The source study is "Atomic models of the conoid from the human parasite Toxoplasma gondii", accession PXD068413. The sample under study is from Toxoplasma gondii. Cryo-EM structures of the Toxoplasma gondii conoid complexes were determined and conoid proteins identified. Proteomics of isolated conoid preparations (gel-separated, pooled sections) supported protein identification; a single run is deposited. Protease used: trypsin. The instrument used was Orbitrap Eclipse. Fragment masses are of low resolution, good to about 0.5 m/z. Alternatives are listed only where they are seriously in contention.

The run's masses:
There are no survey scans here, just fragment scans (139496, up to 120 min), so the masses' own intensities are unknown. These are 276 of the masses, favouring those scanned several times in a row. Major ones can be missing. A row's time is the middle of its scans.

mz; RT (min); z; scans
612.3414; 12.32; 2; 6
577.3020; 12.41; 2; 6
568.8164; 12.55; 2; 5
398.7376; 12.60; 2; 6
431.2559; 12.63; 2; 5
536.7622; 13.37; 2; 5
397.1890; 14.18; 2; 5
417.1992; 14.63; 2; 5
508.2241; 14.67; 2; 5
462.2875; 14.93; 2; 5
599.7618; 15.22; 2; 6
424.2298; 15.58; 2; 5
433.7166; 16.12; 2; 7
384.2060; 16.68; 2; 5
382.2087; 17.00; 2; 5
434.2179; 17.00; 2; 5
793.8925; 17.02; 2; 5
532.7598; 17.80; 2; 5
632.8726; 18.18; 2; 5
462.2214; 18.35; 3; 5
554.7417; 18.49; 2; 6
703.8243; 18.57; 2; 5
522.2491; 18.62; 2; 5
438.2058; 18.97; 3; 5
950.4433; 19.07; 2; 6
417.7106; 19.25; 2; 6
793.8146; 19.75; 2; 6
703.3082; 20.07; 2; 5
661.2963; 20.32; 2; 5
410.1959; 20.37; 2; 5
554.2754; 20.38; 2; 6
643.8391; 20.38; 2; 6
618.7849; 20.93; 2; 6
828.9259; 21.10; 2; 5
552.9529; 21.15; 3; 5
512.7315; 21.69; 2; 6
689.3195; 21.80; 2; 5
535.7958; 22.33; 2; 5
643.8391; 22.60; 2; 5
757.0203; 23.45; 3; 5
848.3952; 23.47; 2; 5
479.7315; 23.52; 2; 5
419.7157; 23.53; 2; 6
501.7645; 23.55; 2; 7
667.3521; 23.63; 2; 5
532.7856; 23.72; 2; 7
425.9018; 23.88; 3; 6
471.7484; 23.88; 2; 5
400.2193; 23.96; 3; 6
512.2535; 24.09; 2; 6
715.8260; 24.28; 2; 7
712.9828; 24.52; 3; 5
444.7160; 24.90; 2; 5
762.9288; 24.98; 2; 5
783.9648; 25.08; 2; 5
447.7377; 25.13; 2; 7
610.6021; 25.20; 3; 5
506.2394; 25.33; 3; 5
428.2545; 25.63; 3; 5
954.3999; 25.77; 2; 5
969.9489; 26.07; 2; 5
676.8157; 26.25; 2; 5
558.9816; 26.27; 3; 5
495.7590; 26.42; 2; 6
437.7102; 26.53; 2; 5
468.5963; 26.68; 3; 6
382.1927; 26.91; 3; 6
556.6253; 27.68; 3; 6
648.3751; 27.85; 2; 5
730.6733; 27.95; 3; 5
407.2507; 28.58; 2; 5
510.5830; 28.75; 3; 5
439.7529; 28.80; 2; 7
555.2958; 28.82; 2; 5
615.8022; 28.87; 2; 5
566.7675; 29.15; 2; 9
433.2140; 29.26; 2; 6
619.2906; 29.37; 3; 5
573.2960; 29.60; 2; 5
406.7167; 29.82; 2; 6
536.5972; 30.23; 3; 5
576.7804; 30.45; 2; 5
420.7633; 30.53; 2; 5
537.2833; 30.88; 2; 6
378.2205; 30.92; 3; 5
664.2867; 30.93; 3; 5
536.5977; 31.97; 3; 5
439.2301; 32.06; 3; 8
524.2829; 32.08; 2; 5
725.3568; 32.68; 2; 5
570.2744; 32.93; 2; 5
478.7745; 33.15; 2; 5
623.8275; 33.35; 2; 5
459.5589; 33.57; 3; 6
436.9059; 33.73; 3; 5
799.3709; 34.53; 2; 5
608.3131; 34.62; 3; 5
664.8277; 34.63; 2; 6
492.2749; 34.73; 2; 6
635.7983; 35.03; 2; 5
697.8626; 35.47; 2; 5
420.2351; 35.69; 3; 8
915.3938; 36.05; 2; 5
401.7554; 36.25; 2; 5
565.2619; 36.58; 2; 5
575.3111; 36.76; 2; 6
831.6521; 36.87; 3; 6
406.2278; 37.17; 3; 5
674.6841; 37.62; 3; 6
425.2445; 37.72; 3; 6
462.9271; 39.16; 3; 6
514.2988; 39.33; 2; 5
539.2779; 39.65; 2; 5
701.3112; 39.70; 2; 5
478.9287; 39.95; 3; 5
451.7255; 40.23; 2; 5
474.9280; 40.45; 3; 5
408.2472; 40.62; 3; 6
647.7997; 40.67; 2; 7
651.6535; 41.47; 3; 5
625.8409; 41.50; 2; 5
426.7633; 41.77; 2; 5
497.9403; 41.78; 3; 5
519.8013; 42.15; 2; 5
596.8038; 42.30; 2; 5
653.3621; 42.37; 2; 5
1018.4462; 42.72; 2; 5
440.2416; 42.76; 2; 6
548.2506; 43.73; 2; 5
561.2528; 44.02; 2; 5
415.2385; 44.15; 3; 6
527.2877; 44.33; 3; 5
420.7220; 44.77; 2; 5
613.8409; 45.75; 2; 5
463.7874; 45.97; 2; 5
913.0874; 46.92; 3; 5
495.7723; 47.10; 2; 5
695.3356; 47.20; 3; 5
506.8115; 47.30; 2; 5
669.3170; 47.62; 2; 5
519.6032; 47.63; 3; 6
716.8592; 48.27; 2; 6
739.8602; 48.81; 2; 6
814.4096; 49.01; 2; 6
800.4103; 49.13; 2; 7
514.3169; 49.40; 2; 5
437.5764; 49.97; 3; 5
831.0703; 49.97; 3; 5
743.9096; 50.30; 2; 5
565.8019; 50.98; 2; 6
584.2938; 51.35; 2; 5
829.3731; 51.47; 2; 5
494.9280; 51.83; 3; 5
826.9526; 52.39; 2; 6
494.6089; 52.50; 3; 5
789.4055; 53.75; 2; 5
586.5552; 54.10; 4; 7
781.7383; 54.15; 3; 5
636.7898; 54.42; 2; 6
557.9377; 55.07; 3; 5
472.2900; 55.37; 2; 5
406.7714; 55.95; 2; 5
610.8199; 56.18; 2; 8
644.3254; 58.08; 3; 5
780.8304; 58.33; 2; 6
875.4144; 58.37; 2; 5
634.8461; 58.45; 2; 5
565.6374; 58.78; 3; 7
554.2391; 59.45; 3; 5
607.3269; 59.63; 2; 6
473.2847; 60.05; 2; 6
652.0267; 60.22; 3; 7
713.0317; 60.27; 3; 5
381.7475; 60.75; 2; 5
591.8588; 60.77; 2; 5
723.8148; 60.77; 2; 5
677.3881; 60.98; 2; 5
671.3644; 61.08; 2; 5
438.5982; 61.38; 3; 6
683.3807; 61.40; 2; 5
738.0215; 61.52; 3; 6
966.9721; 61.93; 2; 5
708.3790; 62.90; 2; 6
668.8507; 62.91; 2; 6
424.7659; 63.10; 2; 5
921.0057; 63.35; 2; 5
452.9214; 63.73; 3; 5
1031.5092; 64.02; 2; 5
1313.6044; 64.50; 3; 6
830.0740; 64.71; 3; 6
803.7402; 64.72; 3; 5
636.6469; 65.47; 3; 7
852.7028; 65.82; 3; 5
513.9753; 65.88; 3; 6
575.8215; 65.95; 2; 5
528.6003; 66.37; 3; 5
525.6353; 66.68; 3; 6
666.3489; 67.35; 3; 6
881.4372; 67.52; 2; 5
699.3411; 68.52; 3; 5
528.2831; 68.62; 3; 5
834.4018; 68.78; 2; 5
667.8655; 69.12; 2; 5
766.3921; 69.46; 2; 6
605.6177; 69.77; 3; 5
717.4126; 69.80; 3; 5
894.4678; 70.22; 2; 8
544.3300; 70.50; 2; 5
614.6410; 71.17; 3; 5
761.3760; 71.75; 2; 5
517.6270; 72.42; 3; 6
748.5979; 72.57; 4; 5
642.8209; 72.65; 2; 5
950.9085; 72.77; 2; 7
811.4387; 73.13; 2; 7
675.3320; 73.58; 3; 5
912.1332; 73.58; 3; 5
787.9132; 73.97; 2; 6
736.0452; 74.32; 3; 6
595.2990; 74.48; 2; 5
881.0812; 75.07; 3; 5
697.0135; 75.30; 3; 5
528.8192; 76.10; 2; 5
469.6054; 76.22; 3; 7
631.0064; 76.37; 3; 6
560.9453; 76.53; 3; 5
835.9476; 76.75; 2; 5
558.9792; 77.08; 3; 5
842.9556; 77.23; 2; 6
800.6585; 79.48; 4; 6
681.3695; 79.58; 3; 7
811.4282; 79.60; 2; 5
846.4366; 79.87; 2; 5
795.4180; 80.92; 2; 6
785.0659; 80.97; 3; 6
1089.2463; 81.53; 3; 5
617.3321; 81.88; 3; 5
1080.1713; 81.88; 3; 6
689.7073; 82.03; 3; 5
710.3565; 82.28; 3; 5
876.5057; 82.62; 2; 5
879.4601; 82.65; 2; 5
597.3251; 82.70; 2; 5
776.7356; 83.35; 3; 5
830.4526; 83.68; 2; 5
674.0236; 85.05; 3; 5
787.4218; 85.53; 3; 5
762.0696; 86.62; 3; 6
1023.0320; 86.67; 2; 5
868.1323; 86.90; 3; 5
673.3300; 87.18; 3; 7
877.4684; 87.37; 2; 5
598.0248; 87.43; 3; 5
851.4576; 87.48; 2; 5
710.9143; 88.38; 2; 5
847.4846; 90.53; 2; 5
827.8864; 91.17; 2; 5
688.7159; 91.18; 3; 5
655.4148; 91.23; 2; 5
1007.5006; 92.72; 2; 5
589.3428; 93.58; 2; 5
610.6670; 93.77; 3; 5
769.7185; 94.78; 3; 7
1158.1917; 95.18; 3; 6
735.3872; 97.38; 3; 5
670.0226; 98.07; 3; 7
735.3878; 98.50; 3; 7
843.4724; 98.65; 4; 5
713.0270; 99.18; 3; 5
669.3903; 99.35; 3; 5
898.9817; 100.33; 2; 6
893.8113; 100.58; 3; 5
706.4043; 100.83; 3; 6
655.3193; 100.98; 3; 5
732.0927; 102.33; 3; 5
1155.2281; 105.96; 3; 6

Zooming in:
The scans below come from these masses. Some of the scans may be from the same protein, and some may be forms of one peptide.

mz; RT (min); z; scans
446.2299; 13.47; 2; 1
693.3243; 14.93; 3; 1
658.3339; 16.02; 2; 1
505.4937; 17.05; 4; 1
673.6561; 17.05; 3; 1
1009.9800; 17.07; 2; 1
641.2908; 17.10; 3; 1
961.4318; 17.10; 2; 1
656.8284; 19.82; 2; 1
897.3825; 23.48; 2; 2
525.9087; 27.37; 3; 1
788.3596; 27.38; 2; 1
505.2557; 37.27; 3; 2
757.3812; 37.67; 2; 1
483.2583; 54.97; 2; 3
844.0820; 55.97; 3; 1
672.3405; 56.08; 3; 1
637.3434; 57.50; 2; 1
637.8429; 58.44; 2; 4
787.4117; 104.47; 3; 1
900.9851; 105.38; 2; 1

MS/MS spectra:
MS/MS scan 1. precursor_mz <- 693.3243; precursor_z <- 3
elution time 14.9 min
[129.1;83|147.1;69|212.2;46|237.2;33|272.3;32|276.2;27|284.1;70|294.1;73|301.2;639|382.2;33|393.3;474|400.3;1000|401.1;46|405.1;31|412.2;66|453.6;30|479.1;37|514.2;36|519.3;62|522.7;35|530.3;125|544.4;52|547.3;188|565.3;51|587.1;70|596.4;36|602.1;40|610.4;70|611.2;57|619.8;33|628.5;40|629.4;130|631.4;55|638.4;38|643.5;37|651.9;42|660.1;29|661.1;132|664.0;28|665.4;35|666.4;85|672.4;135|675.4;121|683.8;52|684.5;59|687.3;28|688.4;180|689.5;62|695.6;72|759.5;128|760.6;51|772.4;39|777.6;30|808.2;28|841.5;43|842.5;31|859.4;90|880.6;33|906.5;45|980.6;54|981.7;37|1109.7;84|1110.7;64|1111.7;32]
Possible identities: unidentified

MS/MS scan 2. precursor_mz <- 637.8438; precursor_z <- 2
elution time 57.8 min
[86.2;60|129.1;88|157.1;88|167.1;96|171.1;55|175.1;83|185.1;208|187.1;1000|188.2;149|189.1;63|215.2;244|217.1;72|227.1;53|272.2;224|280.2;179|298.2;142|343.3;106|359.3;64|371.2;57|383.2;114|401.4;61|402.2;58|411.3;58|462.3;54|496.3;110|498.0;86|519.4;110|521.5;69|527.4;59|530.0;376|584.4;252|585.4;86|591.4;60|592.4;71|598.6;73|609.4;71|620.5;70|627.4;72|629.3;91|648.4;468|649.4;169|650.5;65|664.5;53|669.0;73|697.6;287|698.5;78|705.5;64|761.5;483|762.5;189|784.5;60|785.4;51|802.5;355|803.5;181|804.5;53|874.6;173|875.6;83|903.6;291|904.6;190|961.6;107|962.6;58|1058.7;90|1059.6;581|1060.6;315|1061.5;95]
Possible identities:
- TIGVTPWGSVEK as its M+1 isotope [fairly high]
Peak assignments: 462.3 = y4; 519.4 = y5; 705.5 = y6; 802.5 = y7; 903.6 = y8; 1059.6 = y10; 215.2 = b2; 272.2 = b3; 371.2 = b4; 187.1 = a2; 343.3 = a4; 86.2 = L/I immonium; 803.5 = y7 isotope; 904.6 = y8 isotope; 1060.6 = y10 isotope

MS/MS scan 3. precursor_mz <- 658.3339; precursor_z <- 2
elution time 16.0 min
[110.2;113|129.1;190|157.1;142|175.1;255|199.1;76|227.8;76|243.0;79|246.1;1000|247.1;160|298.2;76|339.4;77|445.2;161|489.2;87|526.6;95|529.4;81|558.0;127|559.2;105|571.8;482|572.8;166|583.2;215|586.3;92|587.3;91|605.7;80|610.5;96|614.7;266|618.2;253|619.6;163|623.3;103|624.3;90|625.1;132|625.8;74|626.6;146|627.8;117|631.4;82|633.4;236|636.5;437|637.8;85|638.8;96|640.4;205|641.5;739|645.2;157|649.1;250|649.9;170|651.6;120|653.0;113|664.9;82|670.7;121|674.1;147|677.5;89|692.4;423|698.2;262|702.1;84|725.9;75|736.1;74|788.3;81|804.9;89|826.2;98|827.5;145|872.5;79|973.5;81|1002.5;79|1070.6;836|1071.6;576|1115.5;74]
Possible identities:
- ALIERDEQDAR [fairly high]
Peak assignments: 175.1 = y1; 246.1 = y2; 489.2 = y4; 618.2 = y5; 445.2 = y7²⁺; 298.2 = b3; 583.2 = b5; 698.2 = b6; 827.5 = b7; 1070.6 = b9; 571.8 = b10²⁺; 872.5 = y7-NH3; 157.1 = a2 or y1-H2O; 649.1 = prec-H2O²⁺; 1071.6 = b9 isotope

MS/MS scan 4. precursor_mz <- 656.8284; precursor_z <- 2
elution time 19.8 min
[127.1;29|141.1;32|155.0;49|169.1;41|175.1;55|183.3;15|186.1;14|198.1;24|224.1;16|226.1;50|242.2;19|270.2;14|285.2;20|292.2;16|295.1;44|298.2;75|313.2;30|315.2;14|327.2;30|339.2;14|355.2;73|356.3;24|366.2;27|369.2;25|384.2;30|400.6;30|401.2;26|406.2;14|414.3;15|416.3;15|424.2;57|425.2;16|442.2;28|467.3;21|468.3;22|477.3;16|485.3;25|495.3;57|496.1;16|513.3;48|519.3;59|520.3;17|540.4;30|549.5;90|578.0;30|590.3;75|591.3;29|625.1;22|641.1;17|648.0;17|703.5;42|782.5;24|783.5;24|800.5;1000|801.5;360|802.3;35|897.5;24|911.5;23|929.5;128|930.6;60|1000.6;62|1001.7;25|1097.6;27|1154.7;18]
Possible identities:
- ASGPAEPIATQDR [high]
Peak assignments: 175.1 = y1; 519.3 = y4; 590.3 = y5; 703.5 = y6; 800.5 = y7; 929.5 = y8; 1000.6 = y9; 1097.6 = y10; 549.5 = y10²⁺; 578.0 = y11²⁺; 313.2 = b4; 384.2 = b5; 513.3 = b6; 782.5 = y7-H2O; 783.5 = y7-NH3; 911.5 = y8-H2O; 141.1 = b2-H2O; 198.1 = b3-H2O; 295.1 = b4-H2O; 366.2 = b5-H2O; 495.3 = b6-H2O; 485.3 = a6; 496.1 = b6-H2O isotope; 520.3 = y4 isotope; 591.3 = y5 isotope; 801.5 = y7 isotope; 930.6 = y8 isotope; 1001.7 = y9 isotope

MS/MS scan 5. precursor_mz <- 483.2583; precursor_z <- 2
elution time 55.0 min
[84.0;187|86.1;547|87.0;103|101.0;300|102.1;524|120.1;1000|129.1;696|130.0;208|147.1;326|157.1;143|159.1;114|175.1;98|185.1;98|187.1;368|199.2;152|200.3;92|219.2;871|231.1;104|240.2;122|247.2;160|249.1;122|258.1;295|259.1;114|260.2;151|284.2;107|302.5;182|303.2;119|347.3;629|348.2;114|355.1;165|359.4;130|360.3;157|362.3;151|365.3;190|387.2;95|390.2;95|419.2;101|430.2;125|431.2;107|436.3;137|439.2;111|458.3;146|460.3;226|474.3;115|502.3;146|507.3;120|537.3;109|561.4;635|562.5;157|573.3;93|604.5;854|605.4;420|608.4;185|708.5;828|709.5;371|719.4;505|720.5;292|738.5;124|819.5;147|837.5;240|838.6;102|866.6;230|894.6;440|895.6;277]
Possible identities:
- VFDPAAFAK [high]
Peak assignments: 147.1 = y1; 365.3 = y3; 436.3 = y4; 507.3 = y5; 604.5 = y6; 719.4 = y7; 360.3 = y7²⁺; 866.6 = y8; 247.2 = b2; 362.3 = b3; 819.5 = b8; 129.1 = y1-H2O; 347.3 = y3-H2O; 219.2 = a2; 502.3 = a5; 474.3 = prec-H2O²⁺; 120.1 = F immonium; 605.4 = y6 isotope; 720.5 = y7 isotope

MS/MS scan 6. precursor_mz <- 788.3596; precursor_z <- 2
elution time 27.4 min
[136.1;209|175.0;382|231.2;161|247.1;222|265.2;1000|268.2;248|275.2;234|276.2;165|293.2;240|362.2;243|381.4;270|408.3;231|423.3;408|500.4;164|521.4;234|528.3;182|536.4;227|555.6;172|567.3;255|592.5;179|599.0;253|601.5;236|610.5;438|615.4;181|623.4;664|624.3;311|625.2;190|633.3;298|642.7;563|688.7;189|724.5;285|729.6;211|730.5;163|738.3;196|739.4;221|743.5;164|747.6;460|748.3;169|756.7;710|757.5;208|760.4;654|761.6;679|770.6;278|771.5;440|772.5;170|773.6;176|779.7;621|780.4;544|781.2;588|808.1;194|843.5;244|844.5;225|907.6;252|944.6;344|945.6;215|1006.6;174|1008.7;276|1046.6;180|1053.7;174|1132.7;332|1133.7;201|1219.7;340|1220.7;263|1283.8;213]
Possible identities:
- EYSSTTM[Oxidation]HSIFTR [high]
Peak assignments: 175.0 = y1; 276.2 = y2; 423.3 = y3; 536.4 = y4; 623.4 = y5; 760.4 = y6; 907.6 = y7; 555.6 = y9²⁺; 599.0 = y10²⁺; 642.7 = y11²⁺; 293.2 = b2; 275.2 = b2-H2O; 362.2 = b3-H2O; 265.2 = a2; 779.7 = prec-H2O²⁺; 136.1 = Y immonium; 624.3 = y5 isotope

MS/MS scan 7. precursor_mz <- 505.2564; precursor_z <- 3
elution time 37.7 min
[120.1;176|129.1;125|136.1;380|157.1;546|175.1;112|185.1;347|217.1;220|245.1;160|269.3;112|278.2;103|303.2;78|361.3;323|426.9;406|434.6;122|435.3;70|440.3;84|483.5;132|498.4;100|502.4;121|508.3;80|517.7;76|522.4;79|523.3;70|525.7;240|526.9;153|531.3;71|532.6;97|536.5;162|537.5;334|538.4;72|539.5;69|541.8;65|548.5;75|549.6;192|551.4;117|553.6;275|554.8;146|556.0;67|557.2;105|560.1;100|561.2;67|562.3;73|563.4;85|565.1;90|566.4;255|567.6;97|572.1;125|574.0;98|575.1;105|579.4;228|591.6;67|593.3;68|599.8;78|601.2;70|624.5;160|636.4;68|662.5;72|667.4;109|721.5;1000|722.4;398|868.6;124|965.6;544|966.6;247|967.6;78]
Possible identities:
- LAGGYSPFPSPHGAR [high]
Peak assignments: 175.1 = y1; 303.2 = y3; 440.3 = y4; 537.5 = y5; 269.3 = y5²⁺; 624.5 = y6; 721.5 = y7; 361.3 = y7²⁺; 868.6 = y8; 965.6 = y9; 483.5 = y9²⁺; 185.1 = b2; 531.3 = b6-H2O; 120.1 = F immonium; 136.1 = Y immonium; 538.4 = y5 isotope; 722.4 = y7 isotope; 966.6 = y9 isotope

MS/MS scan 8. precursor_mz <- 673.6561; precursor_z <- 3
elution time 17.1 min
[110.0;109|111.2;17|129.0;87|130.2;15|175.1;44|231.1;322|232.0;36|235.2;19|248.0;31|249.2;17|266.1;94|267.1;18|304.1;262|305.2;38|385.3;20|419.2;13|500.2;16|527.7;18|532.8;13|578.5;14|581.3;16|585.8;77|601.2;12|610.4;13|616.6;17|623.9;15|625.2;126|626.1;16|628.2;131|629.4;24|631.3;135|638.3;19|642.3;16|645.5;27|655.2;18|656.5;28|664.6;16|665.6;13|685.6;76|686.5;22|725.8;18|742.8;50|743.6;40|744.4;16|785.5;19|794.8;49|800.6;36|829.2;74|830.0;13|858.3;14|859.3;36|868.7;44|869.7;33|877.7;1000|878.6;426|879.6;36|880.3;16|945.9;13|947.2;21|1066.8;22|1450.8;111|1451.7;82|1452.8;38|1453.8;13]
Possible identities:
- KHPGDDDTAPARLPEDER [high]
Peak assignments: 175.1 = y1; 304.1 = y2; 645.5 = y5; 385.3 = y10³⁺; 685.6 = y12²⁺; 742.8 = y13²⁺; 829.2 = y15²⁺; 877.7 = y16²⁺; 266.1 = b2; 625.2 = y17-H2O³⁺; 248.0 = b2-H2O; 628.2 = y5-NH3 or y11²⁺; 631.3 = b12²⁺ or y17³⁺; 110.0 = H immonium

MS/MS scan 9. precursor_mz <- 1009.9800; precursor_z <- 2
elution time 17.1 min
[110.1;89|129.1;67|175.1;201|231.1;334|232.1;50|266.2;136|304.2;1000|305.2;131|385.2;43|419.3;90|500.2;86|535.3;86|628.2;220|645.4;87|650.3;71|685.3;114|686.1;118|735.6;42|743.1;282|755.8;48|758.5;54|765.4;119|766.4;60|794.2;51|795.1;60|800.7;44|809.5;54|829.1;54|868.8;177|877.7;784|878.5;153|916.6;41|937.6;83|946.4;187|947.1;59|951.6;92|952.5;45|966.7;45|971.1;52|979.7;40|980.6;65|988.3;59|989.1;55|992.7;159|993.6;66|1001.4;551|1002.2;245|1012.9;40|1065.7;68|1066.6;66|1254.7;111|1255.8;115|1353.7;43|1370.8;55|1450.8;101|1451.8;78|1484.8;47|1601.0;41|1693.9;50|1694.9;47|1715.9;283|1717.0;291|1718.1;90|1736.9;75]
The same neutral mass as scan 8, at another charge and at about the same time. Shared peaks include scan 8's b2, y1, y2, y5, y12²⁺, y13²⁺, y15²⁺ and y16²⁺.
Possible identities:
- KHPGDDDTAPARLPEDER [high]
Peak assignments: 175.1 = y1; 304.2 = y2; 419.3 = y3; 645.4 = y5; 758.5 = y6; 1254.7 = y11; 628.2 = y11²⁺; 685.3 = y12²⁺; 1484.8 = y13; 743.1 = y13²⁺; 829.1 = y15²⁺; 877.7 = y16²⁺; 946.4 = y17²⁺; 266.2 = b2; 535.3 = b5; 650.3 = b6; 765.4 = b7; 1601.0 = b15; 1715.9 = b16; 1065.7 = y9-NH3; 1736.9 = y16-NH3; 1001.4 = prec-H2O²⁺; 110.1 = H immonium; 766.4 = b7 isotope; 1717.0 = b16 isotope

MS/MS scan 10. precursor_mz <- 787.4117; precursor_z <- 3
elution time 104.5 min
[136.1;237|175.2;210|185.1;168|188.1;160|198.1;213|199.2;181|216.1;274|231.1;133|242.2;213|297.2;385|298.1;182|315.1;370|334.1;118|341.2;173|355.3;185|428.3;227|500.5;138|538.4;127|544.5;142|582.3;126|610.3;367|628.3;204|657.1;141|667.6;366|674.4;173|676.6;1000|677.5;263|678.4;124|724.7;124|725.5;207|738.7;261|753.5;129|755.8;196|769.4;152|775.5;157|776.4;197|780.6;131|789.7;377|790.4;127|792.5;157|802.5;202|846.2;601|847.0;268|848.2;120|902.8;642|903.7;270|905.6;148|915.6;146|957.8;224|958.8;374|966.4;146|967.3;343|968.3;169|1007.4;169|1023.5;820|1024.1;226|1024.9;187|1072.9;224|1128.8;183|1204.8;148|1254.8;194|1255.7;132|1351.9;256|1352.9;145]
Possible identities:
- NTVLQILEDEGLELSKEC[Carbamidomethyl]IR as its M+1 isotope [high]
Peak assignments: 175.2 = y1; 792.5 = y6; 905.6 = y7; 1204.8 = y10; 667.6 = y11²⁺; 789.7 = y13²⁺; 846.2 = y14²⁺; 902.8 = y15²⁺; 966.4 = y16²⁺; 1023.5 = y17²⁺; 1072.9 = y18²⁺; 216.1 = b2; 315.1 = b3; 428.3 = b4; 198.1 = b2-H2O; 297.2 = b3-H2O; 538.4 = b5-H2O; 188.1 = a2; 775.5 = y6-NH3 or b14-H2O²⁺

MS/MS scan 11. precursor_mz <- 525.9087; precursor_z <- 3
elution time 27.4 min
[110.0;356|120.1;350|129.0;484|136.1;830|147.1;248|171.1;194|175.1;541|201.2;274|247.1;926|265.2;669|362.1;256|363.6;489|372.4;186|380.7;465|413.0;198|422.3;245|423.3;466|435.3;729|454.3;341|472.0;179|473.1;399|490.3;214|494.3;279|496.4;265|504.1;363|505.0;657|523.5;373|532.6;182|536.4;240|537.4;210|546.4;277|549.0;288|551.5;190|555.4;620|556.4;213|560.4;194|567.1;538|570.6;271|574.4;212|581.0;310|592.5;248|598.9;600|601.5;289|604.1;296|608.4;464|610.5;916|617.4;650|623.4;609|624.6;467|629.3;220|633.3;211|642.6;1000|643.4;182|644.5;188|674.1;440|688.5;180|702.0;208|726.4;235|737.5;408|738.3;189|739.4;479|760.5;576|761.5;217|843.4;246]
Same neutral mass as scan 6, in a different charge state and at about the same time. Shared peaks include scan 6's y1, y3, y4, y5, y6, y9²⁺, y10²⁺ and y11²⁺.
Possible identities:
- EYSSTTM[Oxidation]HSIFTR [high]
Peak assignments: 175.1 = y1; 423.3 = y3; 536.4 = y4; 623.4 = y5; 760.5 = y6; 380.7 = y6²⁺; 454.3 = y7²⁺; 505.0 = y8²⁺; 555.4 = y9²⁺; 598.9 = y10²⁺; 642.6 = y11²⁺; 362.1 = b3-H2O; 265.2 = a2; 110.0 = H immonium; 120.1 = F immonium; 136.1 = Y immonium; 761.5 = y6 isotope

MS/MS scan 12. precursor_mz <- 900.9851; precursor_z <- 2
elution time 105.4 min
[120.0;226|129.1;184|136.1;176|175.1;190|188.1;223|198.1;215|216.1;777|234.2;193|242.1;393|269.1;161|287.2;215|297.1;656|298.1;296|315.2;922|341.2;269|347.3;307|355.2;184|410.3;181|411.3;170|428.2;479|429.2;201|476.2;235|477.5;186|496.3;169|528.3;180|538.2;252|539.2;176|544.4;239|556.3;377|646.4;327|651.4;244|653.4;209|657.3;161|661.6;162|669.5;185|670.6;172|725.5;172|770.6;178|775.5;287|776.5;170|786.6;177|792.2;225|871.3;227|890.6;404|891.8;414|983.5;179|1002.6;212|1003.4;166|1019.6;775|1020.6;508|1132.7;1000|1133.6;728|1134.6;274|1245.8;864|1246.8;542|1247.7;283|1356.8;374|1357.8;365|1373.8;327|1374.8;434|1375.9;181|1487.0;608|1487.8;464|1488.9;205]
Possible identities:
- NTVLQILEDEGLELSK [high]
Peak assignments: 234.2 = y2; 347.3 = y3; 476.2 = y4; 646.4 = y6; 775.5 = y7; 890.6 = y8; 1019.6 = y9; 1132.7 = y10; 1245.8 = y11; 1373.8 = y12; 1487.0 = y13; 216.1 = b2; 315.2 = b3; 428.2 = b4; 556.3 = b5; 669.5 = b6; 129.1 = y1-H2O; 1002.6 = y9-NH3; 198.1 = b2-H2O; 297.1 = b3-H2O; 410.3 = b4-H2O; 538.2 = b5-H2O; 651.4 = b6-H2O; 188.1 = a2; 287.2 = a3; 528.3 = a5; 891.8 = prec-H2O²⁺; 776.5 = y7 isotope; 1003.4 = y9-NH3 isotope; 1020.6 = y9 isotope; 1133.6 = y10 isotope; 1246.8 = y11 isotope; 1487.8 = y13 isotope

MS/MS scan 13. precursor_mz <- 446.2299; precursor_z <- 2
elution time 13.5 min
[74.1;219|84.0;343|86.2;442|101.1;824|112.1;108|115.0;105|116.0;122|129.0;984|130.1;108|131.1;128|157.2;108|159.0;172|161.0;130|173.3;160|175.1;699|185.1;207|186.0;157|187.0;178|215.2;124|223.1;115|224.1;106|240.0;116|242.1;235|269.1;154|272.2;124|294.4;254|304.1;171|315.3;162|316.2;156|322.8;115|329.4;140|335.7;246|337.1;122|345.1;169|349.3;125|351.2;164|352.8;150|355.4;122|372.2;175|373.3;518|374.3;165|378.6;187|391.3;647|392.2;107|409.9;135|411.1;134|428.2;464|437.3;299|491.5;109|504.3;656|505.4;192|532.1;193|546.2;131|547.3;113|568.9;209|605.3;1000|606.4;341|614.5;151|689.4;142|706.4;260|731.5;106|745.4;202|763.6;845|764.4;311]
Possible identities:
- GAGTTLSER [high]
Peak assignments: 175.1 = y1; 304.1 = y2; 391.3 = y3; 504.3 = y4; 605.3 = y5; 706.4 = y6; 763.6 = y7; 129.0 = b2; 157.2 = y1-H2O; 745.4 = y7-H2O; 101.1 = a2; 373.3 = y3-H2O or y7-H2O²⁺; 437.3 = prec-H2O²⁺; 86.2 = L/I immonium; 392.2 = y3 isotope; 505.4 = y4 isotope; 606.4 = y5 isotope; 764.4 = y7 isotope

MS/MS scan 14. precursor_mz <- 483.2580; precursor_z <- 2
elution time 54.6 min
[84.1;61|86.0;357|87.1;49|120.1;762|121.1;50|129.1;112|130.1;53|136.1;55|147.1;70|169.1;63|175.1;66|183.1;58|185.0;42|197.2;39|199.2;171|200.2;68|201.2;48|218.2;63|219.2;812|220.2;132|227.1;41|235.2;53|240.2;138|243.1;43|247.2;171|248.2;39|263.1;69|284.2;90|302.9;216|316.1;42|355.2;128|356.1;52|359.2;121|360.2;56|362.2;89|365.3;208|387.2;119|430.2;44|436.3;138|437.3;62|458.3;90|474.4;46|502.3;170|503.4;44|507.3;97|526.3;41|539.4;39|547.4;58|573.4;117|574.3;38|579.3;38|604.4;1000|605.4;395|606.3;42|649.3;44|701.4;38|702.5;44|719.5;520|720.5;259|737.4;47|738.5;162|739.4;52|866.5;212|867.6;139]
Same precursor as scan 5 and at about the same time. The peaks in common include scan 5's b3, y1, y3, y4, y5, y6, y7 and y8.
Possible identities:
- VFDPAAFAK [high]
Peak assignments: 147.1 = y1; 218.2 = y2; 365.3 = y3; 436.3 = y4; 507.3 = y5; 604.4 = y6; 302.9 = y6²⁺; 719.5 = y7; 866.5 = y8; 247.2 = b2; 362.2 = b3; 129.1 = y1-H2O; 701.4 = y7-H2O; 702.5 = y7-NH3; 219.2 = a2; 502.3 = a5; 573.4 = a6; 474.4 = prec-H2O²⁺; 120.1 = F immonium; 605.4 = y6 isotope; 720.5 = y7 isotope; 867.6 = y8 isotope

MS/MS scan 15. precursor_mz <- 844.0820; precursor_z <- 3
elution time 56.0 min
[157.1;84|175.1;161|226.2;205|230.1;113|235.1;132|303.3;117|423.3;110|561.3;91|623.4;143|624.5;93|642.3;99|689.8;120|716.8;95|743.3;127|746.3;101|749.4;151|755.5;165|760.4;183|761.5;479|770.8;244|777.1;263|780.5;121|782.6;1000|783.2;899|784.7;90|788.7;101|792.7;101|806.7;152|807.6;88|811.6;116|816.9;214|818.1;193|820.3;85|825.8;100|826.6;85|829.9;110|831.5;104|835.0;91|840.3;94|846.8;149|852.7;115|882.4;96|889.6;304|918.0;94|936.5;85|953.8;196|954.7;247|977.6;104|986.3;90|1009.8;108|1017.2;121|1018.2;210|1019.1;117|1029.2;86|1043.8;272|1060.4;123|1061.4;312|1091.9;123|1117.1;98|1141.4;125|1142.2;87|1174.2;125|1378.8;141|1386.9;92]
Possible identities:
- LAPQSSLEKEYSSTTM[Oxidation]HSIFTR as its M+1 isotope [high]
Peak assignments: 175.1 = y1; 423.3 = y3; 623.4 = y5; 760.4 = y6; 642.3 = y11²⁺; 788.7 = y13²⁺; 852.7 = y14²⁺; 1017.2 = y17²⁺; 1060.4 = y18²⁺; 782.6 = y20³⁺; 954.7 = b9; 761.5 = b14²⁺; 743.3 = y6-NH3; 936.5 = b9-H2O; 157.1 = a2 or y1-H2O

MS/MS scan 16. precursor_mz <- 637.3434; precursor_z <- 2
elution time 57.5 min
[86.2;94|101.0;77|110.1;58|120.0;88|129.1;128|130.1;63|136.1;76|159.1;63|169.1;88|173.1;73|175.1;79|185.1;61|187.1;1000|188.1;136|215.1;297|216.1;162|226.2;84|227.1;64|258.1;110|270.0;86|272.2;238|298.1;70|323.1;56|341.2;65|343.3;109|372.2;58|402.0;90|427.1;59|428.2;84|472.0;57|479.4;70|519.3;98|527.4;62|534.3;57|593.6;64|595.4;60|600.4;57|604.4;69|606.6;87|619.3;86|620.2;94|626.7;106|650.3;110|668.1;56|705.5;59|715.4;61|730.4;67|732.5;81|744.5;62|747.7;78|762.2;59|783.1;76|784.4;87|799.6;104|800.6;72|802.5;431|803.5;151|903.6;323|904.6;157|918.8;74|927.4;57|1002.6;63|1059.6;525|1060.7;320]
Possible identities:
- TIGVTPWGSVEK [high]
Peak assignments: 519.3 = y5; 705.5 = y6; 802.5 = y7; 402.0 = y7²⁺; 903.6 = y8; 1002.6 = y9; 1059.6 = y10; 215.1 = b2; 272.2 = b3; 129.1 = y1-H2O; 258.1 = y2-H2O; 187.1 = a2; 343.3 = a4; 86.2 = L/I immonium; 159.1 = W immonium; 803.5 = y7 isotope; 904.6 = y8 isotope; 1060.7 = y10 isotope

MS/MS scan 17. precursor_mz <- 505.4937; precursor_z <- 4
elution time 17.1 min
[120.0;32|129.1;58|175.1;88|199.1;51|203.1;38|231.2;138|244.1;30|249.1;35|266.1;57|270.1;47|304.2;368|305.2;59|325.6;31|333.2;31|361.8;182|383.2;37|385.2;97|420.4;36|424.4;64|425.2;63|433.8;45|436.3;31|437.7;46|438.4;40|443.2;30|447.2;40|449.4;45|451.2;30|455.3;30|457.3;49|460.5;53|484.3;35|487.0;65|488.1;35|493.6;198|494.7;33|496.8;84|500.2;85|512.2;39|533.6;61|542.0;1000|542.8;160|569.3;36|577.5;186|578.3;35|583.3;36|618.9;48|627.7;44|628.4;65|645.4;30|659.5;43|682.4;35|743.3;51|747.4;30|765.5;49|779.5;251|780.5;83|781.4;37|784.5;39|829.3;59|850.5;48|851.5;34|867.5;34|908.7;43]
The same neutral mass as scan 9, at another charge and at about the same time. The peaks in common include scan 9's b2, y1, y2 and y5.
Possible identities:
- KHPGDDDTAPARLPEDER [high]
Peak assignments: 175.1 = y1; 304.2 = y2; 645.4 = y5; 493.6 = y8²⁺; 542.0 = y9²⁺; 361.8 = y9³⁺; 577.5 = y10²⁺; 385.2 = y10³⁺; 266.1 = b2; 420.4 = b4; 249.1 = b2-NH3

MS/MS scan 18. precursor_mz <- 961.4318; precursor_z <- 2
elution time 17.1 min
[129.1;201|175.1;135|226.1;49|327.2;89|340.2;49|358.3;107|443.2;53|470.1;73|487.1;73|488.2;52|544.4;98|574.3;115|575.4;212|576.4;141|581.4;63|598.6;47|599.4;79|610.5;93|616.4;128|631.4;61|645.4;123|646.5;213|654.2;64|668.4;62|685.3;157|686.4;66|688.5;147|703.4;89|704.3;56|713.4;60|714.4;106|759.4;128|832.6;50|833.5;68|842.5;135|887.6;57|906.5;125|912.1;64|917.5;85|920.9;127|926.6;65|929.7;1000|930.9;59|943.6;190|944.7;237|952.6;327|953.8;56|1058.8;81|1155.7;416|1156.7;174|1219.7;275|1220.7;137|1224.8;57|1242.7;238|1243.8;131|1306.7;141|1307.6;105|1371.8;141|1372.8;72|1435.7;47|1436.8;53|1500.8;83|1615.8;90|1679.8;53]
Possible identities:
- KNDEESPSEM[Oxidation]AGSGGLAAR [high]
Peak assignments: 175.1 = y1; 544.4 = y6; 631.4 = y7; 688.5 = y8; 759.4 = y9; 906.5 = y10; 1219.7 = y13; 610.5 = y13²⁺; 1306.7 = y14; 654.2 = y14²⁺; 1679.8 = y17; 358.3 = b3; 616.4 = b5; 703.4 = b6; 887.6 = b8; 646.5 = b12²⁺; 226.1 = b2-NH3; 340.2 = b3-H2O; 599.4 = b5-NH3; 685.3 = b6-H2O; 952.6 = prec-H2O²⁺; 1220.7 = y13 isotope; 1307.6 = y14 isotope

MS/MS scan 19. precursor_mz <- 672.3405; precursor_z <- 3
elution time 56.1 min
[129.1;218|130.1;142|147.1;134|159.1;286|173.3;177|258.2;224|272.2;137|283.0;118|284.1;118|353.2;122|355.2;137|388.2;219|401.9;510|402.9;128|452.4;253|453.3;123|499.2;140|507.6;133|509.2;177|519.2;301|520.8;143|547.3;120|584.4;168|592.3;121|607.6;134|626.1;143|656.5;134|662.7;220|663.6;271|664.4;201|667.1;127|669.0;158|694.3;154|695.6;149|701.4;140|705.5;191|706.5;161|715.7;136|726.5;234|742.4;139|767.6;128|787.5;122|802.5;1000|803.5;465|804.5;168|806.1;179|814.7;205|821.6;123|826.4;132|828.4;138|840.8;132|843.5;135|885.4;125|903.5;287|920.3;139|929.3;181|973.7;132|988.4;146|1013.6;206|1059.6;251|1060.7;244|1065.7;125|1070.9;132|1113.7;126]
Compared with scan 16, this peptide measures about 741.33 Da heavier. The peaks in common include that scan's y5, y6, y7, y7²⁺, y8 and y10. Shifted by that mass: that scan's b3 to 1013.6 (b11 here).
Possible identities:
- ASGGDPEKTIGVTPWGSVEK [high]
Peak assignments: 147.1 = y1; 519.2 = y5; 705.5 = y6; 353.2 = y6²⁺; 802.5 = y7; 401.9 = y7²⁺; 903.5 = y8; 452.4 = y8²⁺; 1059.6 = y10; 701.4 = y13²⁺; 814.7 = y15²⁺; 929.3 = y18²⁺; 388.2 = b5; 742.4 = b8; 843.5 = b9; 1013.6 = b11; 507.6 = b11²⁺; 607.6 = b13²⁺; 129.1 = y1-H2O; 258.2 = y2-H2O; 826.4 = b9-NH3; 803.5 = y7 isotope

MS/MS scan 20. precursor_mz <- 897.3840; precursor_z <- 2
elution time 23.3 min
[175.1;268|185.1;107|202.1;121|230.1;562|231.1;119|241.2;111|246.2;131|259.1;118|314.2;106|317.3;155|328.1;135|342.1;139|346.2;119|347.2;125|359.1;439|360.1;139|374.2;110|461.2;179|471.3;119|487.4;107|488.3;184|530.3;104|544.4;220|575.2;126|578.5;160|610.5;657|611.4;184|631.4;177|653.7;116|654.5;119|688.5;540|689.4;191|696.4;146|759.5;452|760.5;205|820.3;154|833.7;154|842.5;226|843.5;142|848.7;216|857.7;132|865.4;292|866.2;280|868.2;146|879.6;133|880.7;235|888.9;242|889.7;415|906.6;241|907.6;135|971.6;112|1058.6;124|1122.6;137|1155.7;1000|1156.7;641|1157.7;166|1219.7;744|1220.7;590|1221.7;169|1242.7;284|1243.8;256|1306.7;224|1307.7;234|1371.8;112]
Against scan 18, the neutral mass is about 128.10 Da lighter. Shared peaks include that scan's y6, y7, y8, y9, y10, y13, y13²⁺ and y14. Shifted by that mass: that scan's b3 to 230.1 (b2 here), b5 to 488.3 (b4 here), b6 to 575.2 (b5 here).
Possible identities:
- NDEESPSEM[Oxidation]AGSGGLAAR [high]
Peak assignments: 175.1 = y1; 246.2 = y2; 317.3 = y3; 487.4 = y5; 544.4 = y6; 631.4 = y7; 688.5 = y8; 759.5 = y9; 906.6 = y10; 1122.6 = y12; 1219.7 = y13; 610.5 = y13²⁺; 1306.7 = y14; 230.1 = b2; 359.1 = b3; 488.3 = b4; 575.2 = b5; 342.1 = b3-NH3; 471.3 = b4-NH3; 202.1 = a2; 360.1 = b3 isotope; 689.4 = y8 isotope; 760.5 = y9 isotope; 907.6 = y10 isotope; 1220.7 = y13 isotope

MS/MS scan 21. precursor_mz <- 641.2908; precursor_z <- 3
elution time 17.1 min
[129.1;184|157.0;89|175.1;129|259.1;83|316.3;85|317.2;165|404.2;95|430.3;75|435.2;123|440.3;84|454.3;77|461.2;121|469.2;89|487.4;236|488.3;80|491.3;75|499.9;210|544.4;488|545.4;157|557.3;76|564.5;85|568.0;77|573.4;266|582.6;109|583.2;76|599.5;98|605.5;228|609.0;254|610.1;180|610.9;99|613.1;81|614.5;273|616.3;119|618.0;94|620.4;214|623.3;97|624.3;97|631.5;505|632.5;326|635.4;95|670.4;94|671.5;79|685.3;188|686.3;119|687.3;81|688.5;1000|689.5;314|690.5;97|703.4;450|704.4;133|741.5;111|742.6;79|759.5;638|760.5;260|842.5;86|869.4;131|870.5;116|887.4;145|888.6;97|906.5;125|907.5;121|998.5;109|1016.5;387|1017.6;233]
Same neutral mass as scan 18, at another charge and at about the same time. The peaks in common include that scan's b6, b8, y1, y6, y7, y8, y9 and y10.
Possible identities:
- KNDEESPSEM[Oxidation]AGSGGLAAR [high]
Peak assignments: 175.1 = y1; 317.2 = y3; 430.3 = y4; 487.4 = y5; 544.4 = y6; 631.5 = y7; 316.3 = y7²⁺; 688.5 = y8; 759.5 = y9; 906.5 = y10; 616.3 = b5; 703.4 = b6; 887.4 = b8; 1016.5 = b9; 582.6 = b10²⁺; 618.0 = b11²⁺; 670.4 = y8-H2O; 685.3 = b6-H2O; 869.4 = b8-H2O; 998.5 = b9-H2O; 499.9 = b9-H2O²⁺; 573.4 = b10-H2O²⁺; 609.0 = b11-H2O²⁺; 635.4 = prec-H2O³⁺; 488.3 = y5 isotope; 545.4 = y6 isotope; 689.5 = y8 isotope; 704.4 = b6 isotope; 760.5 = y9 isotope; 888.6 = b8 isotope; 1017.6 = b9 isotope

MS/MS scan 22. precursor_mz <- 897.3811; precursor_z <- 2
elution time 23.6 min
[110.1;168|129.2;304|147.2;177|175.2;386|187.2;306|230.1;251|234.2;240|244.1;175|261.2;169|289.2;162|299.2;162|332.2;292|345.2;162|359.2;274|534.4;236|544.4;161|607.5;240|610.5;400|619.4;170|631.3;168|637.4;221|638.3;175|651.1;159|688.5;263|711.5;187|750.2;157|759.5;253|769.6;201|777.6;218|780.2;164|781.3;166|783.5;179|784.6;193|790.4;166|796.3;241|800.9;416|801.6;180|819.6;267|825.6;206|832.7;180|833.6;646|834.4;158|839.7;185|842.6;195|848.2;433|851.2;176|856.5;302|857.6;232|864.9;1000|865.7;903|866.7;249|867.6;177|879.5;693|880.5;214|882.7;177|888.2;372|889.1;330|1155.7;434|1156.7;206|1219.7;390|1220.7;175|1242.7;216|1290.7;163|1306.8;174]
The same precursor as scan 20 and at about the same time. Recurring here: that scan's y1, y6, y7, y8, y9, y13, y13²⁺ and y14.
Possible identities:
- NDEESPSEM[Oxidation]AGSGGLAAR [high]
Peak assignments: 175.2 = y1; 544.4 = y6; 631.3 = y7; 688.5 = y8; 759.5 = y9; 1219.7 = y13; 610.5 = y13²⁺; 1306.8 = y14; 230.1 = b2; 359.2 = b3; 299.2 = y3-H2O; 888.2 = prec-H2O²⁺; 1220.7 = y13 isotope

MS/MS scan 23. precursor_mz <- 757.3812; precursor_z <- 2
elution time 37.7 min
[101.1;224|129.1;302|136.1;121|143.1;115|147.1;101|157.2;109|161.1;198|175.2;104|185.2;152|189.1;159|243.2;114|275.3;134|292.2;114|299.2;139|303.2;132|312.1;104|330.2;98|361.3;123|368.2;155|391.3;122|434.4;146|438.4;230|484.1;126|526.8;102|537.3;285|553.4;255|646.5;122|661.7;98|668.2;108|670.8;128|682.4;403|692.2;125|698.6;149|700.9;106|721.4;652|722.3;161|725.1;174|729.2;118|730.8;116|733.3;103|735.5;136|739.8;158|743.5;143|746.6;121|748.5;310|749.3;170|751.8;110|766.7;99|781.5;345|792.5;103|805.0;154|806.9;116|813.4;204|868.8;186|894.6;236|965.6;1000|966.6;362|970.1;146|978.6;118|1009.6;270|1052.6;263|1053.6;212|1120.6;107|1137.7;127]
The same neutral mass as scan 7, at another charge and at about the same time. Recurring here: scan 7's b2, y1, y3, y5, y7, y7²⁺ and y9.
Possible identities:
- LAGGYSPFPSPHGAR [high]
Peak assignments: 175.2 = y1; 303.2 = y3; 537.3 = y5; 721.4 = y7; 361.3 = y7²⁺; 965.6 = y9; 1052.6 = y10; 700.9 = y14²⁺; 185.2 = b2; 299.2 = b4; 646.5 = b7; 434.4 = a5; 157.2 = a2 or y1-H2O; 748.5 = prec-H2O²⁺; 136.1 = Y immonium; 722.3 = y7 isotope; 966.6 = y9 isotope; 1053.6 = y10 isotope

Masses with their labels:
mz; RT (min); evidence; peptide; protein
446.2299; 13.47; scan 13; GAGTTLSER; Uncharacterized protein (A0A7J6KFG5)
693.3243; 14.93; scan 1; unknown; -
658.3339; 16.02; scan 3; ALIERDEQDAR; Uncharacterized protein (A0A7J6KFG5)
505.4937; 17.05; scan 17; KHPGDDDTAPARLPEDER; Uncharacterized protein (A0A7J6KFG5)
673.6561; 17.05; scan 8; KHPGDDDTAPARLPEDER; Uncharacterized protein (A0A7J6KFG5)
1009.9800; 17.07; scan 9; KHPGDDDTAPARLPEDER; Uncharacterized protein (A0A7J6KFG5)
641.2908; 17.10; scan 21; KNDEESPSEM[Oxidation]AGSGGLAAR; Uncharacterized protein (A0A7J6KFG5)
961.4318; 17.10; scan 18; KNDEESPSEM[Oxidation]AGSGGLAAR; Uncharacterized protein (A0A7J6KFG5)
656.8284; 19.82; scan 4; ASGPAEPIATQDR; Uncharacterized protein (A0A7J6KFG5)
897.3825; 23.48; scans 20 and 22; NDEESPSEM[Oxidation]AGSGGLAAR; Uncharacterized protein (A0A7J6KFG5)
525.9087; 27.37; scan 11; EYSSTTM[Oxidation]HSIFTR; Uncharacterized protein (A0A7J6KFG5)
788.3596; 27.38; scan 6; EYSSTTM[Oxidation]HSIFTR; Uncharacterized protein (A0A7J6KFG5)
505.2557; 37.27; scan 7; LAGGYSPFPSPHGAR; Uncharacterized protein (A0A7J6KFG5)
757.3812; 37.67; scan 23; LAGGYSPFPSPHGAR; Uncharacterized protein (A0A7J6KFG5)
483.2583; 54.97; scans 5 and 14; VFDPAAFAK; Uncharacterized protein (A0A7J6KFG5)
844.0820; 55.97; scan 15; LAPQSSLEKEYSSTTM[Oxidation]HSIFTR as its M+1 isotope; Uncharacterized protein (A0A7J6KFG5)
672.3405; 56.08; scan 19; ASGGDPEKTIGVTPWGSVEK; Uncharacterized protein (A0A7J6KFG5)
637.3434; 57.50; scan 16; TIGVTPWGSVEK; Uncharacterized protein (A0A7J6KFG5)
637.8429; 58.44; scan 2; TIGVTPWGSVEK as its M+1 isotope; Uncharacterized protein (A0A7J6KFG5)
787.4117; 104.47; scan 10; NTVLQILEDEGLELSKEC[Carbamidomethyl]IR as its M+1 isotope; Uncharacterized protein (A0A7J6KFG5)
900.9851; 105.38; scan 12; NTVLQILEDEGLELSK; Uncharacterized protein (A0A7J6KFG5)

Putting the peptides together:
- Scans 2, 3, 4, 5, 6, 7, 8, 9, 10, 11, 12, 13, 14, 15, 16, 17, 18, 19, 20, 21, 22 and 23: 14 peptides of Uncharacterized protein (TGRH88_004730, A0A7J6KFG5). These scans cover residues 296-317, 325-337, 410-424, 550-558, 563-593, 598-636 and 649-675 of its 924 residues.